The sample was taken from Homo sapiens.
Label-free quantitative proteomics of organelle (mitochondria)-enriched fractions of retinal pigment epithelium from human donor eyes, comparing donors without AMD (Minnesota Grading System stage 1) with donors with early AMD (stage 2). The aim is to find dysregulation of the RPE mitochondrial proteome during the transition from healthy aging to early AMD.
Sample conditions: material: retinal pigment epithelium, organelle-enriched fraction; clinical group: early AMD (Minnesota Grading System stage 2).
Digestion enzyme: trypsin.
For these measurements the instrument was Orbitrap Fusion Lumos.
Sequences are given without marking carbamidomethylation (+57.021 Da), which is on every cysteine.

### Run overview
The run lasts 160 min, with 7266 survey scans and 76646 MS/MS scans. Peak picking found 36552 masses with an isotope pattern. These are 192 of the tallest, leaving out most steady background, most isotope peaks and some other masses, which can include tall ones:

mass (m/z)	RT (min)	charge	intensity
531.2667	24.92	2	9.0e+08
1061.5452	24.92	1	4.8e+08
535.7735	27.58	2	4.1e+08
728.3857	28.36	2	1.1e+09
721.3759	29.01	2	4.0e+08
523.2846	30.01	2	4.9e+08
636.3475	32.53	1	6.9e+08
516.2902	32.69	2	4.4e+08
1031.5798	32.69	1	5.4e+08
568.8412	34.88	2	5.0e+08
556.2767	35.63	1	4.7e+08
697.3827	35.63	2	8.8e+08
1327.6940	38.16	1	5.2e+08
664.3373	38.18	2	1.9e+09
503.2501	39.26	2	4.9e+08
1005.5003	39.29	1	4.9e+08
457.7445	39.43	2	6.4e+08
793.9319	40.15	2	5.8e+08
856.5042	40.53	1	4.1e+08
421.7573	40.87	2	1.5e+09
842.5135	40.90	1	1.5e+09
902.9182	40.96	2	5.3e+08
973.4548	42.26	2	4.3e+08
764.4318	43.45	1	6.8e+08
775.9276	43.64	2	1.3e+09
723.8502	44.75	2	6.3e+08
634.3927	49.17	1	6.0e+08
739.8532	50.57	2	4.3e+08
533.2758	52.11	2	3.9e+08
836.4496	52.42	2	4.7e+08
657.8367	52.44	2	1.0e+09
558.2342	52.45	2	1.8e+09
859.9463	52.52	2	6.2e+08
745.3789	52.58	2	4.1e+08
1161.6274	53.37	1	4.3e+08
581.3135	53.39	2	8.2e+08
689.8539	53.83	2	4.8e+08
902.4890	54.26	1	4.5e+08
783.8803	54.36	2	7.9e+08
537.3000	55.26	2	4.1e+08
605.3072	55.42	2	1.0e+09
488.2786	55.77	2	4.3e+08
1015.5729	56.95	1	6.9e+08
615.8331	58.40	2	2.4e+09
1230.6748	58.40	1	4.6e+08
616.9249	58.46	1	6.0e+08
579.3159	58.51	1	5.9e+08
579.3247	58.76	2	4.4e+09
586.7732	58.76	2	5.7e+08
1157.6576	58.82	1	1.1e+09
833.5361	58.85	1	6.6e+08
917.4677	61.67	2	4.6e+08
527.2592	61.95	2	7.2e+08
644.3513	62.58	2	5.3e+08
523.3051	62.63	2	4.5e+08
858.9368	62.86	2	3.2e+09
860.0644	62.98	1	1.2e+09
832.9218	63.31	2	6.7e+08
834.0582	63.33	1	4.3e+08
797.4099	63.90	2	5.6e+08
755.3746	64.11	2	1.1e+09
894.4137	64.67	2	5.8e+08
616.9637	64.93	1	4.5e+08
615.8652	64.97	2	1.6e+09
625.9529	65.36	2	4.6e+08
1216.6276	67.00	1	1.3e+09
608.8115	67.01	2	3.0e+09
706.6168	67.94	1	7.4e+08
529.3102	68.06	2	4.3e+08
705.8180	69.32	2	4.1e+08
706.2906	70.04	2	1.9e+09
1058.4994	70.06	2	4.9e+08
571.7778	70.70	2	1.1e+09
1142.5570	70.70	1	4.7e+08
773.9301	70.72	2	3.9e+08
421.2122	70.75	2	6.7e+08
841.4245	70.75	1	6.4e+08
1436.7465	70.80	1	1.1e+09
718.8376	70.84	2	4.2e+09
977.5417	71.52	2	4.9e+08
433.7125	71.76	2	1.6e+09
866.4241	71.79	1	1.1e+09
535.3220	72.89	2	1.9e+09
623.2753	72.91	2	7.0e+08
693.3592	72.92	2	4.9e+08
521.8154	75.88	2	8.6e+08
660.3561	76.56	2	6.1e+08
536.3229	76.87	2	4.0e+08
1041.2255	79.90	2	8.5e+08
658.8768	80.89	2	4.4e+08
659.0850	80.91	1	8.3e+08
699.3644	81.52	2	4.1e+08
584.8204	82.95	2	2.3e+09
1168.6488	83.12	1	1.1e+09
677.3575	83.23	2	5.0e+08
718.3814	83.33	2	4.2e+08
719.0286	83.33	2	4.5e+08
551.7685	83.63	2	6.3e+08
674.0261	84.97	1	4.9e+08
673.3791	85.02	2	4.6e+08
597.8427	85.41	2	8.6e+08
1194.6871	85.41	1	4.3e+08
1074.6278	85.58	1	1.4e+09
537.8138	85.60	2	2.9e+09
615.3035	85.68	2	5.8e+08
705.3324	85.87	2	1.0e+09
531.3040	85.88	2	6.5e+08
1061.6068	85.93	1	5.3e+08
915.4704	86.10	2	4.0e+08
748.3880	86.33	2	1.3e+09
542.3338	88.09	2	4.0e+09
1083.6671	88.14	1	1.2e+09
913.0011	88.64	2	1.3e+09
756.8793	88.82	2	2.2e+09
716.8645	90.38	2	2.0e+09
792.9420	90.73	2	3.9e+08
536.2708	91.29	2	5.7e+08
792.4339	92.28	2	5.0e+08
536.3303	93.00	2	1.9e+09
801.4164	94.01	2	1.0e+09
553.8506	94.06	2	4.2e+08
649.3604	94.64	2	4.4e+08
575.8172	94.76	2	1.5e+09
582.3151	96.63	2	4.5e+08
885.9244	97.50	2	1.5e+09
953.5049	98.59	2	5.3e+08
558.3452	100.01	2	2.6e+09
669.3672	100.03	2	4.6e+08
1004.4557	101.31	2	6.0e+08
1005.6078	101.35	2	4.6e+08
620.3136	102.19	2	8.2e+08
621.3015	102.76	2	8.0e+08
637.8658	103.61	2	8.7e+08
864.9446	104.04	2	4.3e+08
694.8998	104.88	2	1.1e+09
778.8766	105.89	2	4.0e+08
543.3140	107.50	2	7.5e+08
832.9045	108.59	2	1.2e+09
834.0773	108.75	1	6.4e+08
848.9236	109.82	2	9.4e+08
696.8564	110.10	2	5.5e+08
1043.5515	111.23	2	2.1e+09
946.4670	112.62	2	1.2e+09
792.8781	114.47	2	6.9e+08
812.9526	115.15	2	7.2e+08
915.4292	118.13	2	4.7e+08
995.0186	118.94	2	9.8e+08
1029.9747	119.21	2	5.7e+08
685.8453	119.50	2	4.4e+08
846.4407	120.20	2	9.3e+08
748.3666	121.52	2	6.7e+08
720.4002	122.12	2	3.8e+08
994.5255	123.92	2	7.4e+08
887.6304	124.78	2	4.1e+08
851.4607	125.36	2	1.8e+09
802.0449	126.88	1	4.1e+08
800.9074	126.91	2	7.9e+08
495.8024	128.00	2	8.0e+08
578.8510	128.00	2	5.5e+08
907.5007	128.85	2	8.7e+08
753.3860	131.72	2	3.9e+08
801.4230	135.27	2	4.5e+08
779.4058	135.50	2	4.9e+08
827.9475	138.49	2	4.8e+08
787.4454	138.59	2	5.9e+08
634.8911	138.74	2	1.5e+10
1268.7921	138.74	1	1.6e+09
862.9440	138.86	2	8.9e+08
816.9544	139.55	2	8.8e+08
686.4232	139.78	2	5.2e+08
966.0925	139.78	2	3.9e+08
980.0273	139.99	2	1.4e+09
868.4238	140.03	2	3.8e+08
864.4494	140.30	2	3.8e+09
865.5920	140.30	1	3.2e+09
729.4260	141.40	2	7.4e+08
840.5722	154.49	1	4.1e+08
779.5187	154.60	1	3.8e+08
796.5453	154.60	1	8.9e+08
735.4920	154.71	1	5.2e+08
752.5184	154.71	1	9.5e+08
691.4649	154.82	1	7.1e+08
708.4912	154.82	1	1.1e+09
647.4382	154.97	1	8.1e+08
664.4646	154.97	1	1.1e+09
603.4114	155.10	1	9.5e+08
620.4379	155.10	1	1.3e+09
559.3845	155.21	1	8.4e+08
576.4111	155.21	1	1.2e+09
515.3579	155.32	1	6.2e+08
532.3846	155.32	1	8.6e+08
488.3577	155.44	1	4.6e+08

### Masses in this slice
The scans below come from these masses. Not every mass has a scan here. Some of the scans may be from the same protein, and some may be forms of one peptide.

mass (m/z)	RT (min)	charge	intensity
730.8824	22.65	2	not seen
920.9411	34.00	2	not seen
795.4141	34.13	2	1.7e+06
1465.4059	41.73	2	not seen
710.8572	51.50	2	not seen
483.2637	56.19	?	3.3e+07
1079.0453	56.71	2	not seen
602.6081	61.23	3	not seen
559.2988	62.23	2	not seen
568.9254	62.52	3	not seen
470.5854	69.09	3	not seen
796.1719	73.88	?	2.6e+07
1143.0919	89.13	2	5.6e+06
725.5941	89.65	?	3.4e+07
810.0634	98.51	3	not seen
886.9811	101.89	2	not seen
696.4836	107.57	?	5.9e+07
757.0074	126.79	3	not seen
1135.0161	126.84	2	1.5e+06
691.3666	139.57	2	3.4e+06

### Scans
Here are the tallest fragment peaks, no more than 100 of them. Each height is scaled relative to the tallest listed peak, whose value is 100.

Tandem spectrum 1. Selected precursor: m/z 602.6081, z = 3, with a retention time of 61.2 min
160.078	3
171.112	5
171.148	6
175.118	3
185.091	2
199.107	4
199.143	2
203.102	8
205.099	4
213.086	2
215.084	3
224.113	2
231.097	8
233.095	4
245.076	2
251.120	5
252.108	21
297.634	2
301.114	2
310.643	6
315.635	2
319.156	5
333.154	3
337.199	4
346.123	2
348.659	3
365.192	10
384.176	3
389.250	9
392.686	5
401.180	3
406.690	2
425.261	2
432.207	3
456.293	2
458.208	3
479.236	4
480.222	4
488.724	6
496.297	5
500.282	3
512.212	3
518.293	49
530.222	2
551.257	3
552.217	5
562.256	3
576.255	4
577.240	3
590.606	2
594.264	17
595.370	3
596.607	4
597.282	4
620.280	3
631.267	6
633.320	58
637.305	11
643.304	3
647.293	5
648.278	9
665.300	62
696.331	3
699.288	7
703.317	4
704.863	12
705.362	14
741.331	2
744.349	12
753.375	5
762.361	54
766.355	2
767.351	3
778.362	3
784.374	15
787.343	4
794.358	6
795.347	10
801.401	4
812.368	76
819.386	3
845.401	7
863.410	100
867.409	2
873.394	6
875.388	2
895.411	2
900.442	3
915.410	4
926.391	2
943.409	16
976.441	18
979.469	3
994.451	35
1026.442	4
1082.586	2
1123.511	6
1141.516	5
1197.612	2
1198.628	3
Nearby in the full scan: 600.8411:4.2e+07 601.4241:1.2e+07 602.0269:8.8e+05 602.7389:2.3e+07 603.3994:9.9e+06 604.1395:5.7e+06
Fragment annotation: 389.250 -> y3+ +RLT, 518.293 -> y4+ +E, 633.320 -> y5+ +D, 762.361 -> y6+ +E, 863.410 -> y7+ +T, 432.207 -> y7++, 994.451 -> y8+ +M, 1141.516 -> y9+ +F, 252.108 -> b3+ +GGH, 365.192 -> b4+ +I, 479.236 -> b5+ +N, 594.264 -> b6+ +D, 297.634 -> b6++, 665.300 -> b7+ +A, 333.154 -> b7++, 812.368 -> b8+ +F, 406.690 -> b8++, 943.409 -> b9+ +M, 787.343 -> b14++, 500.282 -> y4-H2O+, 744.349 -> y6-H2O+, 845.401 -> y7-H2O+, 976.441 -> y8-H2O+, 488.724 -> y8-H2O++, 1123.511 -> y9-H2O+, 562.256 -> y9-H2O++, 576.255 -> b6-H2O+, 577.240 -> b6-NH3+, 647.293 -> b7-H2O+, 648.278 -> b7-NH3+, 794.358 -> b8-H2O+, 795.347 -> b8-NH3+, 926.391 -> b9-NH3+, 1026.442 -> b10-H2O+, 224.113 -> a3+, 337.199 -> a4+, 637.305 -> a7+, 784.374 -> a8+, 915.410 -> a9+, 596.607 -> precursor-H2O+++, 203.102 -> int. TE-CO, 205.099 -> int. MT-CO, 213.086 -> int. TE-H2O, 215.084 -> int. MT-H2O, 231.097 -> int. TE, 233.095 -> int. MT, 245.076 -> int. ED, 301.114 -> int. NDA, 346.123 -> int. TED, 401.180 -> int. DER, 480.222 -> int. HIND, 530.222 -> int. EDER
First choice: GGHINDAFMTEDERLT
Probability: 99%
Source protein: Collectrin (CLTRN, Q9HBJ8)

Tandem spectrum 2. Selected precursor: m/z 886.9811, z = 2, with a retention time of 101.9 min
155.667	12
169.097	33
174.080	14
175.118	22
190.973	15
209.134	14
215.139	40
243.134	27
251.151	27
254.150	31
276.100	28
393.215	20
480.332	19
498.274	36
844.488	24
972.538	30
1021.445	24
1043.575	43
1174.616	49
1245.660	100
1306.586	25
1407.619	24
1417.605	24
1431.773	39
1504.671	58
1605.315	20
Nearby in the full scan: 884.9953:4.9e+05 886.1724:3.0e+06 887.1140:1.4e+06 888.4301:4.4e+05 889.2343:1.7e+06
Fragment annotation: 844.488 -> y7+, 972.538 -> y8+ +Q, 1043.575 -> y9+ +A, 1174.616 -> y10+ +M, 1245.660 -> y11+ +A, 1431.773 -> y13+ +SV, 243.134 -> b2+ +EI, 215.139 -> a2+
First choice: EIVSVAMAQALEEVRK
Probability: 90%
Source protein: Golgin subfamily A member 1 (GOLGA1, Q92805)

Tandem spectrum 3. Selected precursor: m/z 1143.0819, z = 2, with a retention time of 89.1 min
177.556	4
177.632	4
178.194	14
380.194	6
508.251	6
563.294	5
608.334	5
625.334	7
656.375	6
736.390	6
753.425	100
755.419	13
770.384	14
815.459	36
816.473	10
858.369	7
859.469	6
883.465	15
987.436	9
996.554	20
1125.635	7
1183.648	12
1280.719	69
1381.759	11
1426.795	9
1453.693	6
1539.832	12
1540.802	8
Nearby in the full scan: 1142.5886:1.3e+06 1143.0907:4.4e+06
Fragment annotation: 815.459 -> y8+, 1183.648 -> y12+, 1280.719 -> y13+ +P, 1381.759 -> y14+ +T, 1539.832 -> y16+ +SA, 987.436 -> b12-H2O+
First choice: GDGGSTTGLSATPPASLPGSLTNVK
Probability: 60%
Also possible: something unlisted (prob. 40%)
Source protein: Serine/threonine-protein kinase B-raf (BRAF, P15056), if the peptide is right

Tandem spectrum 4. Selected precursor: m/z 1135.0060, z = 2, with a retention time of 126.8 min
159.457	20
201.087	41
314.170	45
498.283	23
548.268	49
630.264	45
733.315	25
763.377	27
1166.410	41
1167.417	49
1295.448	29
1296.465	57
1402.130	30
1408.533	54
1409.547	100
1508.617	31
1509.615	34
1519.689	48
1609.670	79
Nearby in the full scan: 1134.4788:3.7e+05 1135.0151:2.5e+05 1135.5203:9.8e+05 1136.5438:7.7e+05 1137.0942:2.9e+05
Fragment annotation: 630.264 -> y5+, 1166.410 -> y9+, 1295.448 -> y10+ +E, 1408.533 -> y11+ +L, 201.087 -> b2+ +EA, 314.170 -> b3+ +L, 548.268 -> b5+ +YA, 1167.417 -> y9+ M+1
First choice: EALYALTVLEMCMNHCGEK
Probability: 90%
Source protein: ADP-ribosylation factor-binding protein GGA2 (GGA2, Q9UJY4)

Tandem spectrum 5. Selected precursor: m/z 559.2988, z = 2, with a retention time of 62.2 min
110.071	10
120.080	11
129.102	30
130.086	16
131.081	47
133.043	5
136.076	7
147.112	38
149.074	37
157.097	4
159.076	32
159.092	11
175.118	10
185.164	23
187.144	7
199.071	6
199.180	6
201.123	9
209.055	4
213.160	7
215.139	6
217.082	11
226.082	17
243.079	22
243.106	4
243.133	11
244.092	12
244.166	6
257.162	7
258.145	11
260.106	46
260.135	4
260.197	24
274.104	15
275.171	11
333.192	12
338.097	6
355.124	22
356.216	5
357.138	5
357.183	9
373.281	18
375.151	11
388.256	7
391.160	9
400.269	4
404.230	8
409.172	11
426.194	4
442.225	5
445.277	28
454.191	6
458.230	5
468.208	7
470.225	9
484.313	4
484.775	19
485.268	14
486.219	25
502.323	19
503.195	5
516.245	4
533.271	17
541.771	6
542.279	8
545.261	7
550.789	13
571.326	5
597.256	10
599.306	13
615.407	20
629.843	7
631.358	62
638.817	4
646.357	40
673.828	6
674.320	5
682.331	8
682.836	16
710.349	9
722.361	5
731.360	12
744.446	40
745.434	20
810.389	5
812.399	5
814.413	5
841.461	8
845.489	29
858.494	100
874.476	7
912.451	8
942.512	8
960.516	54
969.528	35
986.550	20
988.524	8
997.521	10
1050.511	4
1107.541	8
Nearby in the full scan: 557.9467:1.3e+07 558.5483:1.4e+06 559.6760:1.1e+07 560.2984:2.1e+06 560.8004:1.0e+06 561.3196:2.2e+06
Fragment annotation: 147.112 -> y1+ +K, 260.197 -> y2+ +L, 373.281 -> y3+ +I, 502.323 -> y4+ +E, 615.407 -> y5+ +I, 744.446 -> y6+ +E, 858.494 -> y7+ +N, 986.550 -> y8+ +Q, 260.106 -> b2+ +MQ, 503.195 -> b4+ +NE, 129.102 -> y1-H2O+, 130.086 -> y1-NH3+, 484.313 -> y4-H2O+, 841.461 -> y7-NH3+, 969.528 -> y8-NH3+, 484.775 -> y8-H2O++, 485.268 -> y8-NH3++, 243.079 -> b2-NH3+, 550.789 -> precursor-NH3++, 356.216 -> int. IEI, 486.219 -> int. NEIE
First choice: MQNEIEILK
Probability: 99%
Source protein: Neuron navigator 3 (NAV3, Q8IVL0)

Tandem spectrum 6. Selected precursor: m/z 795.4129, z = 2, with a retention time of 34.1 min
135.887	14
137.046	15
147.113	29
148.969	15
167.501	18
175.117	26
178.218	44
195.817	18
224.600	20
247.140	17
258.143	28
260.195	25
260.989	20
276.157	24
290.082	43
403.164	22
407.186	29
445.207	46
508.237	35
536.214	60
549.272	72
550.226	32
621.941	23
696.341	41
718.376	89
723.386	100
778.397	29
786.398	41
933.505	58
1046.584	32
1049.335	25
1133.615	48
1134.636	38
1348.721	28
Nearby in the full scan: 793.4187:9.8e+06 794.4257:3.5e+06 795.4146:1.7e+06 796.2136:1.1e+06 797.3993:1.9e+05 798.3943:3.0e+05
Fragment annotation: 147.113 -> y1+ +K, 276.157 -> y2+ +E, 508.237 -> y4+ +TM, 718.376 -> y6+ +PI, 933.505 -> y8+ +SK, 1046.584 -> y9+ +L, 1133.615 -> y10+ +S, 1348.721 -> y12+ +SQ, 723.386 -> y13++ +P, 258.143 -> y2-H2O+, 786.398 -> precursor-H2O++
First choice: GSPSQSLSKPITMEK
Probability: 99%
Source protein: Neuron navigator 3 (NAV3, Q8IVL0)

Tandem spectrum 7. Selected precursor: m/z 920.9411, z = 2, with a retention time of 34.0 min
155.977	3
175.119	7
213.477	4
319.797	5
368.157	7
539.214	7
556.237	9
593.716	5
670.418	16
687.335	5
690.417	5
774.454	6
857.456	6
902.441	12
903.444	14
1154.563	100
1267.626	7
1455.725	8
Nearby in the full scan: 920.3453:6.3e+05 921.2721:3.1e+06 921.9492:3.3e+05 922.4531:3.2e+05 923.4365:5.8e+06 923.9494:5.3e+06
Fragment annotation: 175.119 -> y1+ +R, 1154.563 -> y12+, 1267.626 -> y13+ +L, 1455.725 -> y15+ +ST, 687.335 -> b7+, 368.157 -> b4-H2O+, 556.237 -> b6-H2O+
First choice: NPSSSTLPGGGVQNPSADR
Probability: 60%
Also possible: something unlisted (prob. 40%)
Source protein: ADP-ribosylation factor-binding protein GGA2 (GGA2, Q9UJY4), if the peptide is right

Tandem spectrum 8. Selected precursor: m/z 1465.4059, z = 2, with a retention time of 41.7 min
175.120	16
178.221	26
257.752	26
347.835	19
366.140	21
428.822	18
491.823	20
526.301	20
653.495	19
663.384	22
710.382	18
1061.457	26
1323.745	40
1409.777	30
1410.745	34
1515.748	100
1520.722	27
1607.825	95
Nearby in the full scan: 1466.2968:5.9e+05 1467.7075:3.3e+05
Fragment annotation: no assignments
First choice: not identified

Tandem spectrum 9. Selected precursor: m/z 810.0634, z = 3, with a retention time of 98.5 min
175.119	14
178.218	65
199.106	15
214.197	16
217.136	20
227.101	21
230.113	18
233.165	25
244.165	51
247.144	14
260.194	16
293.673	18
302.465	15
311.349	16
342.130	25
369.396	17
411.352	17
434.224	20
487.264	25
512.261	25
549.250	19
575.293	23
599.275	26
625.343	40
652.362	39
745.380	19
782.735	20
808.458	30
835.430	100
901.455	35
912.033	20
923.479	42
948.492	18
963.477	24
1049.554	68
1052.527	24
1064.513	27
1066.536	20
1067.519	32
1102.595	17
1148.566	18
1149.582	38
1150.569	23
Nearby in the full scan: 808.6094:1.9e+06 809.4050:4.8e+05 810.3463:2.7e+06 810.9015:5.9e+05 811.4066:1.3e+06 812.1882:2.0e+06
Fragment annotation: 260.194 -> y2+ +IK, 652.362 -> y5+ +TYQ, 808.458 -> y7+ +GV, 923.479 -> y8+ +D, 1052.527 -> y9+ +E, 1149.582 -> y10+ +P, 575.293 -> y10++, 512.261 -> b4+, 625.343 -> b5+ +I, 901.455 -> b7+ +FE, 1064.513 -> b8+ +Y, 233.165 -> a2+, 342.130 -> int. PED
First choice: FINHIFEYTNPEDGVTYQIK
Probability: 99%
Source protein: Peroxisomal coenzyme A diphosphatase NUDT7 (NUDT7, P0C024)

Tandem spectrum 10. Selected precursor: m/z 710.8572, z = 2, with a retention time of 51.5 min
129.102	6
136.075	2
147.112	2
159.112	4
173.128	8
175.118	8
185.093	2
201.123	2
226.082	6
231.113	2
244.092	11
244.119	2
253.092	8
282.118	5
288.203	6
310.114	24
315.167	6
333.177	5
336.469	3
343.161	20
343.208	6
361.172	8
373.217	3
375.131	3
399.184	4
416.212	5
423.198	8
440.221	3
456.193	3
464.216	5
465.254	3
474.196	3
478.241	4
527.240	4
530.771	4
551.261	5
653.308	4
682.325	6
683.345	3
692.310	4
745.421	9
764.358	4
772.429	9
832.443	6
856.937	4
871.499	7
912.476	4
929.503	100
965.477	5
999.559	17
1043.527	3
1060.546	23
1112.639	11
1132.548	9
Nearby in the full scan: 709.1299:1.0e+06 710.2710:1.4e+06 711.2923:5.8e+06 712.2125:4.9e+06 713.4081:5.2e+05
Fragment annotation: 175.118 -> y1+ +R, 745.421 -> y7+, 373.217 -> y7++, 832.443 -> y8+ +S, 929.503 -> y9+ +P, 465.254 -> y9++, 1060.546 -> y10+ +M, 530.771 -> y10++, 361.172 -> b4+, 912.476 -> y9-NH3+, 1043.527 -> y10-NH3+, 244.092 -> b3-H2O+, 343.161 -> b4-H2O+, 474.196 -> b5-H2O+, 333.177 -> a4+, 185.093 -> int. PS, 231.113 -> int. VM
First choice: SSSVMPSPSTTLAR
Probability: 90%
Source protein: Neuron navigator 3 (NAV3, Q8IVL0)

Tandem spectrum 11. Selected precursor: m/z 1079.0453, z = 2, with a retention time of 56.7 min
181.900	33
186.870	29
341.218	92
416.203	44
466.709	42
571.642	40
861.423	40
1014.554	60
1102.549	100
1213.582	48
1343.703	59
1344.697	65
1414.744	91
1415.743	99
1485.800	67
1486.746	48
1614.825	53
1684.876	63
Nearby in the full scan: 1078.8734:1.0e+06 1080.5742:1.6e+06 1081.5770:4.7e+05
Fragment annotation: 341.218 -> y3+ +PPK, 861.423 -> y8+, 1102.549 -> y11+ +GAL, 1343.703 -> y13+ +IQ, 1414.744 -> y14+ +A, 1485.800 -> y15+ +A, 1684.876 -> y17+ +AQ, 1213.582 -> y12-NH3+, 1344.697 -> y13+ M+1, 1415.743 -> y14+ M+1
First choice: AQNSAAQAAIQGALNGPDHPPK isolated at M+1
Probability: 90%
Source protein: Neuron navigator 3 (NAV3, Q8IVL0)

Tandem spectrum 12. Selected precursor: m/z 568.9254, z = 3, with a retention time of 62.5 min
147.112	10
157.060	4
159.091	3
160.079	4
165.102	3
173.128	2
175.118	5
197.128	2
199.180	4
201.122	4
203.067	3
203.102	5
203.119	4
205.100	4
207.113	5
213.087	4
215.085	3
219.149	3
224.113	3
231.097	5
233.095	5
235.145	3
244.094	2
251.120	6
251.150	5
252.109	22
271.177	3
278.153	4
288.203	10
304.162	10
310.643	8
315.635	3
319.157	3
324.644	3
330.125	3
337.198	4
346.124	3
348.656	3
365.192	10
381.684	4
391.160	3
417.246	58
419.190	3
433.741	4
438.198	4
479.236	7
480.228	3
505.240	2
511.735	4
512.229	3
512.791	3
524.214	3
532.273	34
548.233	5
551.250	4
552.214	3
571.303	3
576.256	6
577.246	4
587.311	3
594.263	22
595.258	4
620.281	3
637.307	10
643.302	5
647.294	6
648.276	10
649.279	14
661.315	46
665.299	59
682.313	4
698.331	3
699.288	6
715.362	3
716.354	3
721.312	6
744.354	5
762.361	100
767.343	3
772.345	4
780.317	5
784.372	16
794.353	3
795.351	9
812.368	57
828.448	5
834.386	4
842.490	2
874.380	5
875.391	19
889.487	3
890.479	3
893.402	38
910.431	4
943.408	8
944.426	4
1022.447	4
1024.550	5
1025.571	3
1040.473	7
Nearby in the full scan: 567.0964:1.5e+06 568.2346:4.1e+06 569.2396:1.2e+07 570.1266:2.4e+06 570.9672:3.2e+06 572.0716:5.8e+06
Against scan 1, the neutral mass is about 101.05 Da lighter. Recurring here: scan 1's b3+, b4+, b5+, b6+, b7+, b8+ and b9+. Shifted by that mass: that scan's y3+ to 288.203 (y2+ here), y4+ to 417.246 (y3+ here), y5+ to 532.273 (y4+ here), y6+ to 661.315 (y5+ here), y7+ to 762.361 (y6+ here).
Fragment annotation: 288.203 -> y2+ +RL, 417.246 -> y3+ +E, 532.273 -> y4+ +D, 661.315 -> y5+ +E, 762.361 -> y6+ +T, 381.684 -> y6++, 893.402 -> y7+ +M, 1040.473 -> y8+ +F, 252.109 -> b3+ +GGH, 365.192 -> b4+ +I, 479.236 -> b5+ +N, 594.263 -> b6+ +D, 665.299 -> b7+ +A, 812.368 -> b8+ +F, 943.408 -> b9+ +M, 271.177 -> y2-NH3+, 643.302 -> y5-H2O+, 744.354 -> y6-H2O+, 875.391 -> y7-H2O+, 438.198 -> y7-H2O++, 511.735 -> y8-H2O++, 512.229 -> y8-NH3++, 576.256 -> b6-H2O+, 647.294 -> b7-H2O+, 648.276 -> b7-NH3+, 324.644 -> b7-NH3++, 794.353 -> b8-H2O+, 224.113 -> a3+, 337.198 -> a4+, 637.307 -> a7+, 784.372 -> a8+, 203.102 -> int. TE-CO, 205.100 -> int. MT-CO, 213.087 -> int. TE-H2O, 215.085 -> int. MT-H2O, 231.097 -> int. TE, 233.095 -> int. MT, 251.150 -> int. HI, 346.124 -> int. TED
First choice: GGHINDAFMTEDERL
Probability: 99%
Source protein: Collectrin (CLTRN, Q9HBJ8)

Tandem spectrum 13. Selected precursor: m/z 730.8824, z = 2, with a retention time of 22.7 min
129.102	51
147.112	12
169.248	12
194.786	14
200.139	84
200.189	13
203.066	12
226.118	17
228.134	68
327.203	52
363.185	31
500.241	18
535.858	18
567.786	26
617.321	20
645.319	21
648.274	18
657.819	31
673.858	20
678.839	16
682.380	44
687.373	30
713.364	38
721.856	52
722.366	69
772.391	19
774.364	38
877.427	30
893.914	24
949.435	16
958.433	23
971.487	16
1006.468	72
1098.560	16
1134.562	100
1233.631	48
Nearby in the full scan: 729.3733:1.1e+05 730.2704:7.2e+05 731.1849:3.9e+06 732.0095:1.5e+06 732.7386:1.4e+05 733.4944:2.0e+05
Fragment annotation: 147.112 -> y1+ +K, 363.185 -> y3+ +SE, 877.427 -> y7+, 1006.468 -> y8+ +E, 1134.562 -> y9+ +K, 567.786 -> y9++, 1233.631 -> y10+ +V, 617.321 -> y10++, 673.858 -> y11++ +L, 228.134 -> b2+ +NL, 327.203 -> b3+ +V, 657.819 -> b11++, 129.102 -> y1-H2O+, 200.139 -> a2+, 722.366 -> precursor-NH3++
First choice: NLVKEEQEKSEK
Probability: 99%
Source protein: ADP-ribosylation factor-binding protein GGA2 (GGA2, Q9UJY4)

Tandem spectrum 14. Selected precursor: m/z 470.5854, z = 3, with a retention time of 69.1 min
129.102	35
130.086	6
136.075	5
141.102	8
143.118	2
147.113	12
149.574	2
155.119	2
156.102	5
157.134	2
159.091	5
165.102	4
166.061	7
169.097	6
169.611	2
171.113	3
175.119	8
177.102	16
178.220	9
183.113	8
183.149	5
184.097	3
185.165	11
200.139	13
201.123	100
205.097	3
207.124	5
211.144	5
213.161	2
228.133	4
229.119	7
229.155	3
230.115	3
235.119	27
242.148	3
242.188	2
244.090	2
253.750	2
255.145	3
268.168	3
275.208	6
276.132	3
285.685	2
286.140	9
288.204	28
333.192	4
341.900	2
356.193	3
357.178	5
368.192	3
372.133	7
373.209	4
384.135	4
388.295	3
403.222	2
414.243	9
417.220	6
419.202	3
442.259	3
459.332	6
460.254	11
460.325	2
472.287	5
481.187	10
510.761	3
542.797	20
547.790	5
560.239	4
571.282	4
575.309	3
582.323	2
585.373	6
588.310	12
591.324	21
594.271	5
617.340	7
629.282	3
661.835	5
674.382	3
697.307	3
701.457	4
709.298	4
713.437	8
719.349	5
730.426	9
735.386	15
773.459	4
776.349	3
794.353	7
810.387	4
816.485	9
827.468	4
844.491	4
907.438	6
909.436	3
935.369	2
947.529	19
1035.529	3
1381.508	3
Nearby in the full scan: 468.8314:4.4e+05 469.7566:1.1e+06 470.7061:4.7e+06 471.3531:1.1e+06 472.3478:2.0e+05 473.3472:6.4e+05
Fragment annotation: 147.113 -> y1+ +K, 275.208 -> y2+ +K, 388.295 -> y3+ +L, 459.332 -> y4+ +A, 701.457 -> y6+ +IE, 816.485 -> y7+ +D, 947.529 -> y8+ +M, 542.797 -> y9++ +H, 591.324 -> y10++ +P, 229.119 -> b2+ +DI, 594.271 -> b5+ +PHM, 709.298 -> b6+ +D, 129.102 -> y1-H2O+, 130.086 -> y1-NH3+, 285.685 -> y5-H2O++, 582.323 -> y10-H2O++, 201.123 -> a2+, 384.135 -> int. HMD, 481.187 -> int. PHMD
First choice: DIPHMDIEALKK
Probability: 99%
Source protein: Large ribosomal subunit protein uL1 (RPL10A, P62906)

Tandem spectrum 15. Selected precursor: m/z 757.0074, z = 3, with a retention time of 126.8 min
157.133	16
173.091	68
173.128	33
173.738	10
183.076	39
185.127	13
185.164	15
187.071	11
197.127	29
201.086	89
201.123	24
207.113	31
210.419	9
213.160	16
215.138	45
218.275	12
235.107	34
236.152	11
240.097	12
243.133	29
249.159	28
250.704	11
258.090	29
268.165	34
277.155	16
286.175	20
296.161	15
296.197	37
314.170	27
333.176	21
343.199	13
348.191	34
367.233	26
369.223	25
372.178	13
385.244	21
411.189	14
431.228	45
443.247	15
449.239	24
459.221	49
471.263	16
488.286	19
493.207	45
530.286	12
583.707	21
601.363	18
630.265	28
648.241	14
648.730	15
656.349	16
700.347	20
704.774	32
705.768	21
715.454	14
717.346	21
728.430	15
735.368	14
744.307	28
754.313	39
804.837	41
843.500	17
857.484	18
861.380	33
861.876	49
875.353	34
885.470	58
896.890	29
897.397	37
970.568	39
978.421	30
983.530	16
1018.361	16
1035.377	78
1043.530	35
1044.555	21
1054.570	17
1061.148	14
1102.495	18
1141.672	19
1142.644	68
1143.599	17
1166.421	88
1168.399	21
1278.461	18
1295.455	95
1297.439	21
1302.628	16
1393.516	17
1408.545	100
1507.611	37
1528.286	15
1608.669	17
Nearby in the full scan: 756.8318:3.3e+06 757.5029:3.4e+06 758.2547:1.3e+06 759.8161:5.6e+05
Same neutral mass as scan 4, in a different charge state and at about the same time. The peaks in common include that scan's b2+, b3+, y5+, y9+, y10+ and y11+.
Fragment annotation: 333.176 -> y3+ +GEK, 493.207 -> y4+ +C, 630.265 -> y5+ +H, 744.307 -> y6+ +N, 875.353 -> y7+ +M, 1035.377 -> y8+ +C, 1166.421 -> y9+ +M, 583.707 -> y9++, 1295.455 -> y10+ +E, 648.241 -> y10++, 1408.545 -> y11+ +L, 704.774 -> y11++, 1507.611 -> y12+ +V, 754.313 -> y12++, 1608.669 -> y13+ +T, 804.837 -> y13++, 861.380 -> y14++ +L, 896.890 -> y15++ +A, 978.421 -> y16++ +Y, 201.086 -> b2+ +EA, 314.170 -> b3+ +L, 1018.361 -> y8-NH3+, 183.076 -> b2-H2O+, 296.161 -> b3-H2O+, 459.221 -> b4-H2O+, 173.091 -> a2+, 286.175 -> a3+, 157.133 -> int. AL-CO, 173.128 -> int. TV-CO, 185.127 -> int. AL, 185.164 -> int. VL-CO, 187.071 -> int. GE, 197.127 -> int. LT-H2O, 201.123 -> int. TV, 207.113 -> int. YA-CO, 213.160 -> int. VL, 215.138 -> int. LT, 235.107 -> int. YA, 243.133 -> int. LE, 249.159 -> int. LY-CO, 277.155 -> int. LY, 348.191 -> int. ALY, 385.244 -> int. ALTV, 443.247 -> int. TVLE, 449.239 -> int. YALT, 861.876 -> y14++ M+1, 897.397 -> y15++ M+1
First choice: EALYALTVLEMCMNHCGEK
Probability: 99%
Source protein: ADP-ribosylation factor-binding protein GGA2 (GGA2, Q9UJY4)
Probably mixed in: RTPMGIVLDALEQQEEGINR (3+, m/z 757.06): 656.349 -> b6+, 717.346 -> y6+, 983.530 -> b9+, 1054.570 -> b10+

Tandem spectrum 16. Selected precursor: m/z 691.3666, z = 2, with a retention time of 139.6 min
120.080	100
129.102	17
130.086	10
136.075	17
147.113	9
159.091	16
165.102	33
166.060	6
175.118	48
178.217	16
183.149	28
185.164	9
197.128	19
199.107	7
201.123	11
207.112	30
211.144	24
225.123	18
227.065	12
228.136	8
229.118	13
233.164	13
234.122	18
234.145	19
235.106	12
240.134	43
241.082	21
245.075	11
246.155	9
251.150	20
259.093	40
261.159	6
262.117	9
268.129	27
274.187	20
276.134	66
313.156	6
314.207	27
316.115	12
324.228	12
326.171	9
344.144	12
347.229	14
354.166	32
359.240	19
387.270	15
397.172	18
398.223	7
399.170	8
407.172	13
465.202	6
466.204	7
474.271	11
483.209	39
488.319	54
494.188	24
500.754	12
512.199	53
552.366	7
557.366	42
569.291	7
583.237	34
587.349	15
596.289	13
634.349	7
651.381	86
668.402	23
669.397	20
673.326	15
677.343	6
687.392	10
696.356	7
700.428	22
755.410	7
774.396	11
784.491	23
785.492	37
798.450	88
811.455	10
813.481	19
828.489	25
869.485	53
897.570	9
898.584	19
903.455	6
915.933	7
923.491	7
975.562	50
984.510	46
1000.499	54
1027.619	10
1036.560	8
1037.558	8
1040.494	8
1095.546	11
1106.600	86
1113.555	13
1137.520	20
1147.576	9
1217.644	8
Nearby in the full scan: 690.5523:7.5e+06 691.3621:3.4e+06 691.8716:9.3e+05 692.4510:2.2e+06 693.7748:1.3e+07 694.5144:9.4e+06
Fragment annotation: 175.118 -> y1+ +R, 246.155 -> y2+ +A, 359.240 -> y3+ +I, 474.271 -> y4+ +D, 587.349 -> y5+ +I, 700.428 -> y6+ +L, 828.489 -> y7+ +Q, 975.562 -> y8+ +F, 1106.600 -> y9+ +M, 276.134 -> b2+ +FQ, 407.172 -> b3+ +M, 811.455 -> y7-NH3+, 1217.644 -> y10-NH3+, 120.080 -> Imm-F
First choice: FQMFQLIDIAR
Probability: 99%
Source protein: RAF proto-oncogene serine/threonine-protein kinase (RAF1, P04049)

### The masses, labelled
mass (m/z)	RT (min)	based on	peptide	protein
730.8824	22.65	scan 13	NLVKEEQEKSEK	GGA2
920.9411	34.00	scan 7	NPSSSTLPGGGVQNPSADR (uncertain)	GGA2, if the peptide is right
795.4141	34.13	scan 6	GSPSQSLSKPITMEK	NAV3
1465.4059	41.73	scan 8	no label	-
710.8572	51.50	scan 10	SSSVMPSPSTTLAR	NAV3
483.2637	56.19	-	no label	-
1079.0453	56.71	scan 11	AQNSAAQAAIQGALNGPDHPPK isolated at M+1	NAV3
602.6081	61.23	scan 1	GGHINDAFMTEDERLT	CLTRN
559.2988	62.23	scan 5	MQNEIEILK	NAV3
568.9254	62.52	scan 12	GGHINDAFMTEDERL	CLTRN
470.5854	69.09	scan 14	DIPHMDIEALKK	RPL10A
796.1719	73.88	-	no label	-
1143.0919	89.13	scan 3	GDGGSTTGLSATPPASLPGSLTNVK (uncertain)	BRAF, if the peptide is right
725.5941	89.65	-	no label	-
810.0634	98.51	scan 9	FINHIFEYTNPEDGVTYQIK	NUDT7
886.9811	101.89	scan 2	EIVSVAMAQALEEVRK	GOLGA1
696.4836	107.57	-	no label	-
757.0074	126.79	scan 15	EALYALTVLEMCMNHCGEK	GGA2
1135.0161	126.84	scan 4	EALYALTVLEMCMNHCGEK	GGA2
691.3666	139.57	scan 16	FQMFQLIDIAR	RAF1

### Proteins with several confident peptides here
- Scans 1 and 12: 2 peptides of Collectrin (CLTRN, Q9HBJ8). These scans cover residues 205-220 of its 222 residues.
- Scans 4, 13 and 15: 2 peptides of ADP-ribosylation factor-binding protein GGA2 (GGA2, Q9UJY4). These scans cover residues 78-96 and 216-227 of its 613 residues. Scan 7 may belong here too.
- Scans 5, 6, 10 and 11: 4 peptides of Neuron navigator 3 (NAV3, Q8IVL0). These scans cover residues 559-573, 1271-1284, 1639-1660 and 1838-1846 of its 2385 residues.